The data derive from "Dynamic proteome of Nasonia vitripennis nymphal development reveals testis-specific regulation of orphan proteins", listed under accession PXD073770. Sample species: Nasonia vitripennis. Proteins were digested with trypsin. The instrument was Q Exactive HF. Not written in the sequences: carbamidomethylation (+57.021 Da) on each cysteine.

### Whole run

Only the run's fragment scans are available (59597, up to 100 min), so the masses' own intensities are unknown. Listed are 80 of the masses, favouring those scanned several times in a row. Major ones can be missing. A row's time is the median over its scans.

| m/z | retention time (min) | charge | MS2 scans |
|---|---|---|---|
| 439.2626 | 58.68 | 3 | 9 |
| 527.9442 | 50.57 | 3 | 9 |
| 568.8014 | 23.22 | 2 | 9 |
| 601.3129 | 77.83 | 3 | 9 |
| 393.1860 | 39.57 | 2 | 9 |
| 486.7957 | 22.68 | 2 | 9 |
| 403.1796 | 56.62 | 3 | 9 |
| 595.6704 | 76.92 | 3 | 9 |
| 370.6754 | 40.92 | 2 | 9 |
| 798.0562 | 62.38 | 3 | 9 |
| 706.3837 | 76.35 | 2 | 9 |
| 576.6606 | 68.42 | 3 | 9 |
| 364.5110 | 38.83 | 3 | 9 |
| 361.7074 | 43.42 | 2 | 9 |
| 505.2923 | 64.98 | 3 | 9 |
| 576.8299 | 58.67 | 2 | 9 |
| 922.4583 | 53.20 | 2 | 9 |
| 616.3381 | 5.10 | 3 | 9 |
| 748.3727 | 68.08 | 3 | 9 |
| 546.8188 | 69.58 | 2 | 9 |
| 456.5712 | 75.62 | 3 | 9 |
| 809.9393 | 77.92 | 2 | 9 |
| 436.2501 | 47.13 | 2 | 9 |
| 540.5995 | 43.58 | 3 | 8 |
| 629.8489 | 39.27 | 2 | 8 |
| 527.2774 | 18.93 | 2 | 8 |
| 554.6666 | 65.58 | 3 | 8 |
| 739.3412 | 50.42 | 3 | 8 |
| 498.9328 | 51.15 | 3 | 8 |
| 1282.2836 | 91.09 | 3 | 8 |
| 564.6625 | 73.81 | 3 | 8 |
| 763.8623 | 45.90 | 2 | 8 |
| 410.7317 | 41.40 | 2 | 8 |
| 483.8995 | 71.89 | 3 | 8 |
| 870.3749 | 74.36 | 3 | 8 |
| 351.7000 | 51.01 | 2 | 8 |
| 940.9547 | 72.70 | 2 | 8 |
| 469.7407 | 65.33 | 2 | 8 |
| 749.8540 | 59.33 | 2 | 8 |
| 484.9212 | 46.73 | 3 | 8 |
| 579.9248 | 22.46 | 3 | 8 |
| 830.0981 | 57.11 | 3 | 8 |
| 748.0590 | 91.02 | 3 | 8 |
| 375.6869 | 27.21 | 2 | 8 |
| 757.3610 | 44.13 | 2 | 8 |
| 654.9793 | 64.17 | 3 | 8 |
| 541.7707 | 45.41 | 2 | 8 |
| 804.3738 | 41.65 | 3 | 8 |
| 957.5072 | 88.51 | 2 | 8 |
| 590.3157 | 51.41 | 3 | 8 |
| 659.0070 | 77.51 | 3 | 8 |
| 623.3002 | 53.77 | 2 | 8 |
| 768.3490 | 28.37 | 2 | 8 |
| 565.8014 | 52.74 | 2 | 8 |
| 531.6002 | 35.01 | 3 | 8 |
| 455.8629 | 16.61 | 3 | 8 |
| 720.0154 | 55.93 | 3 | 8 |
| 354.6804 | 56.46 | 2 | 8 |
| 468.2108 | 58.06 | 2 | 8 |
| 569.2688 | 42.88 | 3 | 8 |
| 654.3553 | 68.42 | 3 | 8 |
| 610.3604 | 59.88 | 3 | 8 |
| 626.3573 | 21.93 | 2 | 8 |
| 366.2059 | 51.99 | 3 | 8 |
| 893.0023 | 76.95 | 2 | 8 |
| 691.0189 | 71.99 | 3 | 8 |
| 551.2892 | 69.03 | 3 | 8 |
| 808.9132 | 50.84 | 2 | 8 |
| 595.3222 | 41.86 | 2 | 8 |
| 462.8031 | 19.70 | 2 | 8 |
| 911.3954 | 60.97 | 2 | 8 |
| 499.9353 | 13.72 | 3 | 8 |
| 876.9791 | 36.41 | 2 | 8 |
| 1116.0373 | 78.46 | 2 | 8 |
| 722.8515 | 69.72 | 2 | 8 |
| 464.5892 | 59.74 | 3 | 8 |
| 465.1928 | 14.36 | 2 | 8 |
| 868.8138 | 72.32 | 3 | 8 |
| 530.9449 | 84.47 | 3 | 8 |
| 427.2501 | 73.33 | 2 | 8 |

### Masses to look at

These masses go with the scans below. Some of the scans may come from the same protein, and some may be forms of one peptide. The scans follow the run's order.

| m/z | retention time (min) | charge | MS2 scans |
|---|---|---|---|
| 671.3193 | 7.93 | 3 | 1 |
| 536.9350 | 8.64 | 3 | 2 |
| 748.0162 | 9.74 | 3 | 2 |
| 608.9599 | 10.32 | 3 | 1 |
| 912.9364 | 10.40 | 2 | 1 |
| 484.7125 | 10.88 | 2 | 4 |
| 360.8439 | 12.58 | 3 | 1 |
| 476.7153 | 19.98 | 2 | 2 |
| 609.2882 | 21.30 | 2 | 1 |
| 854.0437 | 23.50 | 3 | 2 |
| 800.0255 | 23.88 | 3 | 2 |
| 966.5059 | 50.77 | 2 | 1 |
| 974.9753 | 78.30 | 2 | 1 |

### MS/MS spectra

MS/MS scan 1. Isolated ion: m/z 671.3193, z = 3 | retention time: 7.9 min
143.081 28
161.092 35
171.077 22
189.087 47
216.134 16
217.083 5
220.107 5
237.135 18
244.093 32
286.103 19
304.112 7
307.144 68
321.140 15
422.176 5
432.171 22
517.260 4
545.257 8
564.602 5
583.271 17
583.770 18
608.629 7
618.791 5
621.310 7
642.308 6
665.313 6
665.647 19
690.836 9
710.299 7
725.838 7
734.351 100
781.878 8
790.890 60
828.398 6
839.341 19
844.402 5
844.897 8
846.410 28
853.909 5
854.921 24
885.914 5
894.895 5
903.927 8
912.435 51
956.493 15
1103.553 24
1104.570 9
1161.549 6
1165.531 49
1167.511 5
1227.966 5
Proposed sequence: STDQLSSKPTKECKDCK (prob. 0.99)
Explained peaks: a2 at 161.092, b2-H2O at 171.077, b2 at 189.087, internal SK at 216.134, internal TD at 217.083, internal DQ at 244.093, b3-H2O at 286.103, b3 at 304.112, y2 at 307.144, y3 at 422.176, b4 at 432.171, a5 at 517.260, b5 at 545.257, y9++ at 583.271, y9++ isotope at 583.770, y15+++ at 608.629, y16+++ at 642.308, p-H2O+++ at 665.313, p-NH3+++ at 665.647, y11++ at 690.836, y5 at 710.299, y12-NH3++ at 725.838, y12++ at 734.351, y13-H2O++ at 781.878, y13++ at 790.890, y6 at 839.341, b15-H2O++ at 844.402, b15-NH3++ at 844.897, y14-NH3++ at 846.410, y14++ at 854.921, y15-NH3++ at 903.927, y15++ at 912.435, y9 at 1165.531

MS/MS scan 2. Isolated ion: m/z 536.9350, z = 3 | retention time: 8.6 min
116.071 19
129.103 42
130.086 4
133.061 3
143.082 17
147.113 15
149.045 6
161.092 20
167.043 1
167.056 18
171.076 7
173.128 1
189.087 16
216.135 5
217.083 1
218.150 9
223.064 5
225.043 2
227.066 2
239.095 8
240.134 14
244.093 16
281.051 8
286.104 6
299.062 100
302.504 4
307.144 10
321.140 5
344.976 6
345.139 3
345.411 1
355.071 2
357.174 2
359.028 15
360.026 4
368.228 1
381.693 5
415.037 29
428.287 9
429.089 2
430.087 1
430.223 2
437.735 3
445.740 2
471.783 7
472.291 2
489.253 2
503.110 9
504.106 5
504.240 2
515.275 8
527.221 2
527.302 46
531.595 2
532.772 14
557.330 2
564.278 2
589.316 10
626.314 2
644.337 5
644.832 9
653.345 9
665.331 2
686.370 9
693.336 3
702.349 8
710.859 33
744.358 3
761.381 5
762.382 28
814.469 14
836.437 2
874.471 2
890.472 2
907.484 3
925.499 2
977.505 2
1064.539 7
Relative to scan 1, the neutral mass is about 403.15 Da lighter. Shared peaks include scan 1's b2 and y2. Moved by the same mass, divided by the ion's charge: scan 1's y9 to 762.382 (y6 here), y9++ to 381.693 (y6++ here), y11++ to 489.253 (y8++ here), y12++ to 532.772 (y9++ here), y13++ to 589.316 (y10++ here).
Proposed sequence: STDQLSSKPTKECK (prob. 0.99)
Explained peaks: y1-H2O at 129.103, y1-NH3 at 130.086, y1 at 147.113, a2 at 161.092, b2-H2O at 171.076, b2 at 189.087, b3-H2O at 286.104, y2 at 307.144, internal TDQ at 345.139, internal DQL at 357.174, y6++ at 381.693, y7++ at 445.740, y8++ at 489.253, y9++ at 532.772, y4 at 564.278, y10++ at 589.316, y11-H2O++ at 644.337, y11-NH3++ at 644.832, y11++ at 653.345, y5 at 665.331, y12-NH3++ at 702.349, y12++ at 710.859, y13++ at 761.381, y6 at 762.382, y7 at 890.472, y8 at 977.505, y9 at 1064.539

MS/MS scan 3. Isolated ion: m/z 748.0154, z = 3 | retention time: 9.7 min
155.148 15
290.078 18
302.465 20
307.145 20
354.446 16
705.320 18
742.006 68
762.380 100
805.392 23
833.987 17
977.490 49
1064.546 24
Relative to scan 2, this peptide measures about 633.24 Da heavier. Shared peaks include that scan's y2, y6, y8 and y9.
Proposed sequence: ECSEKSTDQLSSKPTKECK (prob. 0.90)
Explained peaks: b2 at 290.078, y2 at 307.145, p-H2O+++ at 742.006, y6 at 762.380, y8 at 977.490, y9 at 1064.546

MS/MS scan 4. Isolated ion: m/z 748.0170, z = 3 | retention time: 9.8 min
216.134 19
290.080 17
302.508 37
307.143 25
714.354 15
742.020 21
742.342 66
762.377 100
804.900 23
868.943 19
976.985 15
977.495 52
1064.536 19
Same precursor as scan 3 and at about the same time. Shared peaks include that scan's b2, y2, y6, y8 and y9.
Proposed sequence: ECSEKSTDQLSSKPTKECK (prob. 0.90)
Explained peaks: internal KS at 216.134, b2 at 290.080, y2 at 307.143, p-H2O+++ at 742.020, p-NH3+++ at 742.342, y6 at 762.377, y14++ at 804.900, y15++ at 868.943, y17++ at 976.985, y8 at 977.495, y9 at 1064.536

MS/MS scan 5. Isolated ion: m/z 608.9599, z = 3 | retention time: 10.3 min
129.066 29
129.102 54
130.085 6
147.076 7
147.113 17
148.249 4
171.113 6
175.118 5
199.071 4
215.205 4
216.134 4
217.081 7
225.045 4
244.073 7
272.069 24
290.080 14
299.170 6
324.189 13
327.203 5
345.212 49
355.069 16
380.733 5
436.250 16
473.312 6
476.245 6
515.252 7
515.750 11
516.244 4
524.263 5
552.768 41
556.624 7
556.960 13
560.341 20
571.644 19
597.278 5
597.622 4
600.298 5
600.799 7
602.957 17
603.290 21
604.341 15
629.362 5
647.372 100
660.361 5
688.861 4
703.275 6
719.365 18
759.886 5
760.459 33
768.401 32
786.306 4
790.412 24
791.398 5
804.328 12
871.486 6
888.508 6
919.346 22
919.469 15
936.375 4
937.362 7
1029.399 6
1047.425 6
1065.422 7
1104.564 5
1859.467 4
Compared with scan 3, the neutral mass is about 417.17 Da lighter. The peaks in common include scan 3's b2. Shifted by that mass: scan 3's y6 to 345.212 (y3 here), y9 to 647.372 (y6 here).
Proposed sequence: ECSEKSTDQLSSKPTK (prob. 0.99)
Explained peaks: y1-H2O at 129.102, y1-NH3 at 130.085, y1 at 147.113, internal SE-H2O at 199.071, internal KS at 216.134, internal SE at 217.081, b2-H2O at 272.069, b2 at 290.080, y6++ at 324.189, y3-H2O at 327.203, y3 at 345.212, y7++ at 380.733, y8-NH3++ at 436.250, y4 at 473.312, y5 at 560.341, p-H2O+++ at 602.957, p-NH3+++ at 603.290, y6-H2O at 629.362, y6 at 647.372, y12++ at 660.361, b6-H2O at 703.275, y14-NH3++ at 759.886, y7 at 760.459, y14++ at 768.401, b7-H2O at 804.328, y8-NH3 at 871.486, y8 at 888.508, b8-H2O at 919.346, b8 at 937.362, b9-H2O at 1047.425, b9 at 1065.422

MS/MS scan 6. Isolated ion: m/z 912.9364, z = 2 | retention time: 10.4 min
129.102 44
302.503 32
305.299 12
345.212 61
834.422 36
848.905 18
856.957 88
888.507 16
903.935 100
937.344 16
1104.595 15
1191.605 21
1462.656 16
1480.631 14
Same neutral mass as scan 5, in a different charge state and at about the same time. The peaks in common include scan 5's b8, y3 and y8.
Proposed sequence: ECSEKSTDQLSSKPTK (prob. 0.90)
Explained peaks: y1-H2O at 129.102, y3 at 345.212, y8 at 888.507, p-H2O++ at 903.935, b8 at 937.344, y10 at 1104.595, y11 at 1191.605, b13-H2O at 1462.656, b13 at 1480.631

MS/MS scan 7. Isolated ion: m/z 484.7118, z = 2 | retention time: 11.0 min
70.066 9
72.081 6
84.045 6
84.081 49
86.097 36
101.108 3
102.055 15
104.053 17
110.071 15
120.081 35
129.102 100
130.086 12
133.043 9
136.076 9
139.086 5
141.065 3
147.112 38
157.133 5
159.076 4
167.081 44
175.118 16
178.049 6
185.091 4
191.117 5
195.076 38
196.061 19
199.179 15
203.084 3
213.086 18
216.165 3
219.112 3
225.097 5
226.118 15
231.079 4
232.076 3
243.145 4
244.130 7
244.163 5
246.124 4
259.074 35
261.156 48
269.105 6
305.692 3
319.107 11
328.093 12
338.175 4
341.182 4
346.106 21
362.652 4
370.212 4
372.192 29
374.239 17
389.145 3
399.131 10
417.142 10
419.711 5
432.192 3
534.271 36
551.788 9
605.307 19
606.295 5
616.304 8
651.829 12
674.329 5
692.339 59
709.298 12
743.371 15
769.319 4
Proposed sequence: EM(ox)SACINK (prob. 0.99)
Explained peaks: imm E-H2O at 84.045, imm K-NH3 at 84.081, imm L/I at 86.097, imm K at 101.108, a1 at 102.055, imm M at 104.053, y1-H2O at 129.102, y1-NH3 at 130.086, imm C(cam) at 133.043, y1 at 147.112, b2-CH4SO at 213.086, y2-H2O at 243.145, y2-NH3 at 244.130, b2-H2O at 259.074, y2 at 261.156, internal SAC at 319.107, b3-H2O at 346.106, y3 at 374.239, b4-H2O at 417.142, internal SACI at 432.192, y4 at 534.271, y5 at 605.307, y6-H2O at 674.329, y6 at 692.339

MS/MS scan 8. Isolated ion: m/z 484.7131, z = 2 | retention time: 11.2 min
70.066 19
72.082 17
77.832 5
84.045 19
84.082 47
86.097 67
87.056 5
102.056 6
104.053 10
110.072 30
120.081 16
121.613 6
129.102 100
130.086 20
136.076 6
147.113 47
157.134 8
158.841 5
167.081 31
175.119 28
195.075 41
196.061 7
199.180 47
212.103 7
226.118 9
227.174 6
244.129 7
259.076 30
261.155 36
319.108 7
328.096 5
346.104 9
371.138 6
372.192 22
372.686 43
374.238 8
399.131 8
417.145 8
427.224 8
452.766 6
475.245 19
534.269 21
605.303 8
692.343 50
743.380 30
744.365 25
The same precursor as scan 7 and at about the same time. The peaks in common include scan 7's y1, y2, y3, y4, y5 and y6.
Proposed sequence: EM(ox)SACINK (prob. 0.99)
Explained peaks: imm E-H2O at 84.045, imm K-NH3 at 84.082, imm L/I at 86.097, imm N at 87.056, a1 at 102.056, imm M at 104.053, y1-H2O at 129.102, y1-NH3 at 130.086, y1 at 147.113, y2-NH3 at 244.129, b2-H2O at 259.076, y2 at 261.155, internal SAC at 319.108, b3-H2O at 346.104, y3 at 374.238, b4-H2O at 417.145, y4 at 534.269, y5 at 605.303, y6 at 692.343

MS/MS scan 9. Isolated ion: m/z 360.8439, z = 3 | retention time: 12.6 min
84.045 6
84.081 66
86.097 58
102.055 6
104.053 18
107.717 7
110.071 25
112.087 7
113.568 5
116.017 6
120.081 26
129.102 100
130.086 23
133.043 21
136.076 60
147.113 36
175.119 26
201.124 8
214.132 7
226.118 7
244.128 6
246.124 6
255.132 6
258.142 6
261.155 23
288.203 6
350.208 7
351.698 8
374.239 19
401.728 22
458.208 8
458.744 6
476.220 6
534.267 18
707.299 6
Relative to scan 8, the neutral mass is about 112.10 Da heavier. Recurring here: that scan's y1, y2, y3 and y4.
Proposed sequence: KEMSACINK (prob. 0.99)
Explained peaks: imm E-H2O at 84.045, imm K-NH3 at 84.081, imm L/I at 86.097, imm E at 102.055, imm M at 104.053, y1-H2O at 129.102, y1-NH3 at 130.086, imm C(cam) at 133.043, y1 at 147.113, y2-NH3 at 244.128, b2 at 258.142, y2 at 261.155, y3 at 374.239, b4-H2O at 458.208, b4 at 476.220, y4 at 534.267, b6 at 707.299

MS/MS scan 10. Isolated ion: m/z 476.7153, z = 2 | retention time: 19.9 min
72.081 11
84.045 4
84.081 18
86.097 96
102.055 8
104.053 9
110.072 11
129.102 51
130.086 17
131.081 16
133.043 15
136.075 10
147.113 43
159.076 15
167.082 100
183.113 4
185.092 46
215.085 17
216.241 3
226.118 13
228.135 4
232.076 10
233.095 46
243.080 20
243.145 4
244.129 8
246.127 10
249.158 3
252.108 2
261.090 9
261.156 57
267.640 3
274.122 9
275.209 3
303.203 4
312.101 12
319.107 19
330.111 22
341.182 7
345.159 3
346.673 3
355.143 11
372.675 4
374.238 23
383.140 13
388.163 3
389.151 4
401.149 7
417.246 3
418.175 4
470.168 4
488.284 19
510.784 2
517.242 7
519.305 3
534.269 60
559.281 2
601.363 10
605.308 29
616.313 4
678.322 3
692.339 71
Relative to scan 7, the neutral mass is about 15.99 Da lighter. Recurring here: that scan's y1, y2, y3, y4, y5 and y6.
Proposed sequence: EMSACINK (prob. 0.99)
Explained peaks: imm E-H2O at 84.045, imm K-NH3 at 84.081, imm L/I at 86.097, a1 at 102.055, imm M at 104.053, y1-H2O at 129.102, y1-NH3 at 130.086, internal SA-CO at 131.081, imm C(cam) at 133.043, y1 at 147.113, internal SA at 159.076, internal AC at 232.076, a2 at 233.095, b2-H2O at 243.080, y2-H2O at 243.145, y2-NH3 at 244.129, internal CI-CO at 246.127, b2 at 261.090, y2 at 261.156, y4++ at 267.640, internal CI at 274.122, internal SAC at 319.107, b3-H2O at 330.111, internal ACI at 345.159, y6++ at 346.673, y3 at 374.238, internal CIN at 388.163, b4-H2O at 401.149, y4-NH3 at 517.242, y4 at 534.269, y5 at 605.308, y6 at 692.339
Looks chimeric with: LNNHAQM(ox)IANGVK (3+), giving b2 at 228.135, y3 at 303.203, y4 at 417.246, y5 at 488.284, y6 at 601.363

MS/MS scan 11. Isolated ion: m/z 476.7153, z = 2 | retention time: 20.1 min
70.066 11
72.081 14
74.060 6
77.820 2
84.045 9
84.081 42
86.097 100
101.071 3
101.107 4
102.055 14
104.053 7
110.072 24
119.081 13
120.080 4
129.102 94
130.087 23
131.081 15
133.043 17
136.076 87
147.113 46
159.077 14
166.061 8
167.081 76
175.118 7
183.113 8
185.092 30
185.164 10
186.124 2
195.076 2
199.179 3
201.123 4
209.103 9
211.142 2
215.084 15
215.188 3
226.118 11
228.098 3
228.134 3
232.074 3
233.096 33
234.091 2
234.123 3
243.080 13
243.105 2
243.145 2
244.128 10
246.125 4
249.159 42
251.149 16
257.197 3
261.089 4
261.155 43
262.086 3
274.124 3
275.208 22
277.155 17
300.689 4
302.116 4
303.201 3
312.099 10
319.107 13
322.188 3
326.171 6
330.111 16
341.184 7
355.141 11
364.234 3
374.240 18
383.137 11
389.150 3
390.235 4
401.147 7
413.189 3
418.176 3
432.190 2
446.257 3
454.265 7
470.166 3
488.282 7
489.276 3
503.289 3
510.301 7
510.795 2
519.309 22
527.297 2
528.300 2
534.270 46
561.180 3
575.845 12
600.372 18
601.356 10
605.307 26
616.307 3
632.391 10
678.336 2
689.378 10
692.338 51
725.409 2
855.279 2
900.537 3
Same precursor as scan 10 and at about the same time. Shared peaks include scan 10's b2, y1, y2, y3, y4, y5 and y6.
Proposed sequence: EMSACINK (prob. 0.99)
Explained peaks: imm E-H2O at 84.045, imm K-NH3 at 84.081, imm L/I at 86.097, imm K at 101.107, a1 at 102.055, imm M at 104.053, y1-H2O at 129.102, y1-NH3 at 130.087, imm C(cam) at 133.043, y1 at 147.113, a2 at 233.096, b2-H2O at 243.080, y2-H2O at 243.145, y2-NH3 at 244.128, b2 at 261.089, y2 at 261.155, internal SAC at 319.107, b3-H2O at 330.111, y3 at 374.240, b4-H2O at 401.147, internal SACI at 432.190, y4 at 534.270, b5-H2O at 561.180, y5 at 605.307, y6 at 692.338

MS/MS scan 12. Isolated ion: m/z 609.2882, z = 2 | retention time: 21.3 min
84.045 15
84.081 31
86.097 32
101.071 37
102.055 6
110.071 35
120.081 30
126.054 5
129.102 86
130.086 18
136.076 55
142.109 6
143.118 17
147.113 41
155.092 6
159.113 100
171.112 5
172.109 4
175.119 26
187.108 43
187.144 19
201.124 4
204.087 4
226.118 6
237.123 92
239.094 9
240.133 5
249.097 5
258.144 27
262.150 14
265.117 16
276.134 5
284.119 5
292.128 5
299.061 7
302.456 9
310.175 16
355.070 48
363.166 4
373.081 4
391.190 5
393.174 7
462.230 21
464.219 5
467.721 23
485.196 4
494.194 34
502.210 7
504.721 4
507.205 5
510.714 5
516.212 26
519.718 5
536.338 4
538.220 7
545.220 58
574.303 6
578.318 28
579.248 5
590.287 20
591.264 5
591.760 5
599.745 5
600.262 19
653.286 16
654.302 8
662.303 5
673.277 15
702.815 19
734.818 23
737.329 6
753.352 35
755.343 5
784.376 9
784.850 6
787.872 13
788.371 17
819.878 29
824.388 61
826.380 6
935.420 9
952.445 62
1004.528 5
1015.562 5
Proposed sequence: TYQAYQAESR with an M+1 precursor (prob. 0.99)
Explained peaks: imm E-H2O at 84.045, imm Q at 101.071, imm E at 102.055, imm Y at 136.076, y1 at 175.119, a2 at 237.123, y2 at 262.150, b2 at 265.117, internal YQA at 363.166, y3 at 391.190, b3 at 393.174, y4 at 462.230, b4 at 464.219, y8-H2O++ at 467.721, y5 at 590.287, p-NH3++ at 600.262, b6-H2O at 737.329, y6 at 753.352, b6 at 755.343, y7 at 824.388, b7 at 826.380, y8-NH3 at 935.420, y8 at 952.445

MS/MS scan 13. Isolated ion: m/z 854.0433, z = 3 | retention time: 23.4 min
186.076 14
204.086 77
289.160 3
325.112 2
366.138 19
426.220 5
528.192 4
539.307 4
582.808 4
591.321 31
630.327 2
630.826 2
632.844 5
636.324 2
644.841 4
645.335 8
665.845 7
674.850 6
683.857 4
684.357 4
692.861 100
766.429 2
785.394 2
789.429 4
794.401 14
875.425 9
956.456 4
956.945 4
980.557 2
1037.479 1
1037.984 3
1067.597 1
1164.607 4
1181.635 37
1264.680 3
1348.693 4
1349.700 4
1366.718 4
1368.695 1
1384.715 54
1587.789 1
Proposed sequence: N(HexNAc2Hex6)STLNIIHNR (prob. 0.90)
Explained peaks: HexNAc-H2O oxonium at 186.076, HexNAc oxonium at 204.086, y2 at 289.160, HexHexNAc oxonium at 366.138, y3 at 426.220, Hex2HexNAc oxonium at 528.192, y4 at 539.307, Y0++ at 591.321, Y1++ at 692.861, y6 at 766.429, Y2++ at 794.401, Y3++ at 875.425, Y4++ at 956.456, y8 at 980.557, Y5++ at 1037.479, y9 at 1067.597, Y0 at 1181.635, Y1 at 1384.715, Y2 at 1587.789

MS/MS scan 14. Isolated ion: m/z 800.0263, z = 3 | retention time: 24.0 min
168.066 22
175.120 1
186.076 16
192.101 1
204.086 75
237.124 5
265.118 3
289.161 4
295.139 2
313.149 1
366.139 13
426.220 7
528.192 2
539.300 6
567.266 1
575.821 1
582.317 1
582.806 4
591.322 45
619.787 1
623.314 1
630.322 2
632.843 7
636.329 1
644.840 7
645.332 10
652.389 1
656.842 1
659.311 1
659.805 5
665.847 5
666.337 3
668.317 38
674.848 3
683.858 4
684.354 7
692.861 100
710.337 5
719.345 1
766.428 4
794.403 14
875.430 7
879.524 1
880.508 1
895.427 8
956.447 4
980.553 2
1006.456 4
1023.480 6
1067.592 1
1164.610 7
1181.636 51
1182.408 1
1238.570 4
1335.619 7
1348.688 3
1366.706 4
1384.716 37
Proposed sequence: N(HexNAc2Hex5)STLNIIHNR (prob. 0.90)
Explained peaks: HexNAc-2H2O oxonium at 168.066, y1 at 175.120, HexNAc-H2O oxonium at 186.076, HexNAc oxonium at 204.086, y2 at 289.161, HexHexNAc oxonium at 366.139, y3 at 426.220, Hex2HexNAc oxonium at 528.192, y4 at 539.300, Y0++ at 591.322, y5 at 652.389, Y1++ at 692.861, y6 at 766.428, Y2++ at 794.403, Y3++ at 875.430, y7 at 879.524, Y4++ at 956.447, y8 at 980.553, y9 at 1067.592, Y0 at 1181.636, Y1 at 1384.716

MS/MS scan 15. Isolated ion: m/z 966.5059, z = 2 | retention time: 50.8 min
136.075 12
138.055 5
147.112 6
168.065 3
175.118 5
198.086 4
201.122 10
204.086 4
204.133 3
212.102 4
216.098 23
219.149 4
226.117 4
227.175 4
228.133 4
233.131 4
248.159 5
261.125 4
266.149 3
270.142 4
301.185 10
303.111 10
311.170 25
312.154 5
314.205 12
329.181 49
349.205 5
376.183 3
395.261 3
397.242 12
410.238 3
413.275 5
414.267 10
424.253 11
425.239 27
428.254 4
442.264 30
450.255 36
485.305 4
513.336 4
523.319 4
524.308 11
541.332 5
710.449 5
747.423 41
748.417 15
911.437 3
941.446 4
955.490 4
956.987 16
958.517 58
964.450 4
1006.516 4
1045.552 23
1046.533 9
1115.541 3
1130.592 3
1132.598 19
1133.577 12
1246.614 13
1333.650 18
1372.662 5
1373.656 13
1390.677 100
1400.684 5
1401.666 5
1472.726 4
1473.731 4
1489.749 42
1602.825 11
Proposed sequence: QSLLVGSNSSPNPSITTTK with an M+1 precursor (prob. 0.99)
Explained peaks: y1 at 147.112, b2-H2O at 198.086, internal SL at 201.122, internal PN at 212.102, b2 at 216.098, internal LL at 227.175, y2 at 248.159, a3 at 301.185, b3-H2O at 311.170, b3-NH3 at 312.154, internal SLL at 314.205, b3 at 329.181, y3 at 349.205, internal SLLV at 413.275, a4 at 414.267, b4-H2O at 424.253, b4-NH3 at 425.239, b4 at 442.264, y4 at 450.255, a5 at 513.336, b5-H2O at 523.319, b5-NH3 at 524.308, b5 at 541.332, y7 at 747.423, b10-H2O at 955.490, y9 at 958.517, y10 at 1045.552, y11-NH3 at 1115.541, y12 at 1246.614, y13 at 1333.650, y14-H2O at 1372.662, y14-NH3 at 1373.656, y14 at 1390.677, y15-NH3 at 1472.726, y15-NH3 isotope at 1473.731, y15 at 1489.749, y16 at 1602.825

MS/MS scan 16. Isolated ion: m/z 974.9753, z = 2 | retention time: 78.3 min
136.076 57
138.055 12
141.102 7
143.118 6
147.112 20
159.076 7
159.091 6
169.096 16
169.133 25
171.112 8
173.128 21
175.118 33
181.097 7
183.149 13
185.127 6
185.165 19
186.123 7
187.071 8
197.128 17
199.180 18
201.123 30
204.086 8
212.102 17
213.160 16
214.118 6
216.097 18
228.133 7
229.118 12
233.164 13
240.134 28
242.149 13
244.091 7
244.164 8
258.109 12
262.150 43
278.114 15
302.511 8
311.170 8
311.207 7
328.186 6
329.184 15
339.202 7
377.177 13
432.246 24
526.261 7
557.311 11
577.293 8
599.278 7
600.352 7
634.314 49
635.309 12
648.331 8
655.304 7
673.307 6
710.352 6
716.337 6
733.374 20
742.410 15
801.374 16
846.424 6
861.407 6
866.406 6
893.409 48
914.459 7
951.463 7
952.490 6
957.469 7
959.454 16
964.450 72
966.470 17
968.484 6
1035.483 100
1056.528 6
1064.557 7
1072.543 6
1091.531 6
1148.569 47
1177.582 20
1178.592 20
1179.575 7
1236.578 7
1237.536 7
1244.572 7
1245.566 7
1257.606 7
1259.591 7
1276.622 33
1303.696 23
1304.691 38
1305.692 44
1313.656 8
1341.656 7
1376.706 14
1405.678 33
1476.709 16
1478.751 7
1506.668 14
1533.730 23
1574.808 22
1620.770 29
Proposed sequence: SLQSGAEQLAACVGSLDSR (prob. 0.99)
Explained peaks: a2 at 173.128, y1 at 175.118, internal LA at 185.127, b2 at 201.123, internal QS at 216.097, internal LD at 229.118, internal LQ at 242.149, internal EQ at 258.109, y2 at 262.150, b3-H2O at 311.170, b3 at 329.184, y3 at 377.177, b6-H2O at 526.261, y5 at 577.293, y6 at 634.314, b7-H2O at 655.304, b7 at 673.307, y7 at 733.374, b8 at 801.374, y17-NH3++ at 866.406, y8 at 893.409, b9 at 914.459, y9 at 964.450, p-NH3++ at 966.470, y10 at 1035.483, b11 at 1056.528, y11 at 1148.569, y12-NH3 at 1259.591, y12 at 1276.622, y13 at 1405.678, y14 at 1476.709, y15 at 1533.730, y16 at 1620.770

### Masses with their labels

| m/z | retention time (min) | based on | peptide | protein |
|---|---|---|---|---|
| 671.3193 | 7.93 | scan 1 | STDQLSSKPTKECKDCK | Kazal-like domain-containing protein (A0A7M7QMC3) |
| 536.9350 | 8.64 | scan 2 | STDQLSSKPTKECK | Kazal-like domain-containing protein (A0A7M7QMC3) |
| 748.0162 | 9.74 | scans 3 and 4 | ECSEKSTDQLSSKPTKECK | Kazal-like domain-containing protein (A0A7M7QMC3) |
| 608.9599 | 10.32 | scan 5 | ECSEKSTDQLSSKPTK | Kazal-like domain-containing protein (A0A7M7QMC3) |
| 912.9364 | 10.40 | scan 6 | ECSEKSTDQLSSKPTK | Kazal-like domain-containing protein (A0A7M7QMC3) |
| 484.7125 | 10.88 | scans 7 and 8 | EM(ox)SACINK | Kazal-like domain-containing protein (A0A7M7QMC3) |
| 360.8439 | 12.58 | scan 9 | KEMSACINK | Kazal-like domain-containing protein (A0A7M7QMC3) |
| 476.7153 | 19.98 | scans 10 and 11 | EMSACINK | Kazal-like domain-containing protein (A0A7M7QMC3) |
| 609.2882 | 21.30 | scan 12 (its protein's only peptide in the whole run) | TYQAYQAESR with an M+1 precursor | SLIT-ROBO Rho GTPase-activating protein 1-like (A0A7M7H7A0) (rests on one peptide) |
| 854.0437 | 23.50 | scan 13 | N(HexNAc2Hex6)STLNIIHNR | Kazal-like domain-containing protein (A0A7M7QMC3) |
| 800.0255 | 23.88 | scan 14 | N(HexNAc2Hex5)STLNIIHNR | Kazal-like domain-containing protein (A0A7M7QMC3) |
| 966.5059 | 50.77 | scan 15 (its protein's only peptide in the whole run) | QSLLVGSNSSPNPSITTTK with an M+1 precursor | SLIT-ROBO Rho GTPase-activating protein 1-like (A0A7M7H7A0) (rests on one peptide) |
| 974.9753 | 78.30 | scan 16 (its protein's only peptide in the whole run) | SLQSGAEQLAACVGSLDSR | SLIT-ROBO Rho GTPase-activating protein 1-like (A0A7M7H7A0) (rests on one peptide) |

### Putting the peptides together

- Scans 1, 2, 3, 4, 5, 6, 7, 8, 9, 10, 11, 13 and 14: 7 peptides of Kazal-like domain-containing protein (A0A7M7QMC3). These scans cover residues 92-100 and 104-135 of its 1241 residues.
- Scans 12, 15 and 16: 3 peptides of SLIT-ROBO Rho GTPase-activating protein 1-like (A0A7M7H7A0). These scans cover residues 177-186, 297-315 and 460-478 of its 1301 residues.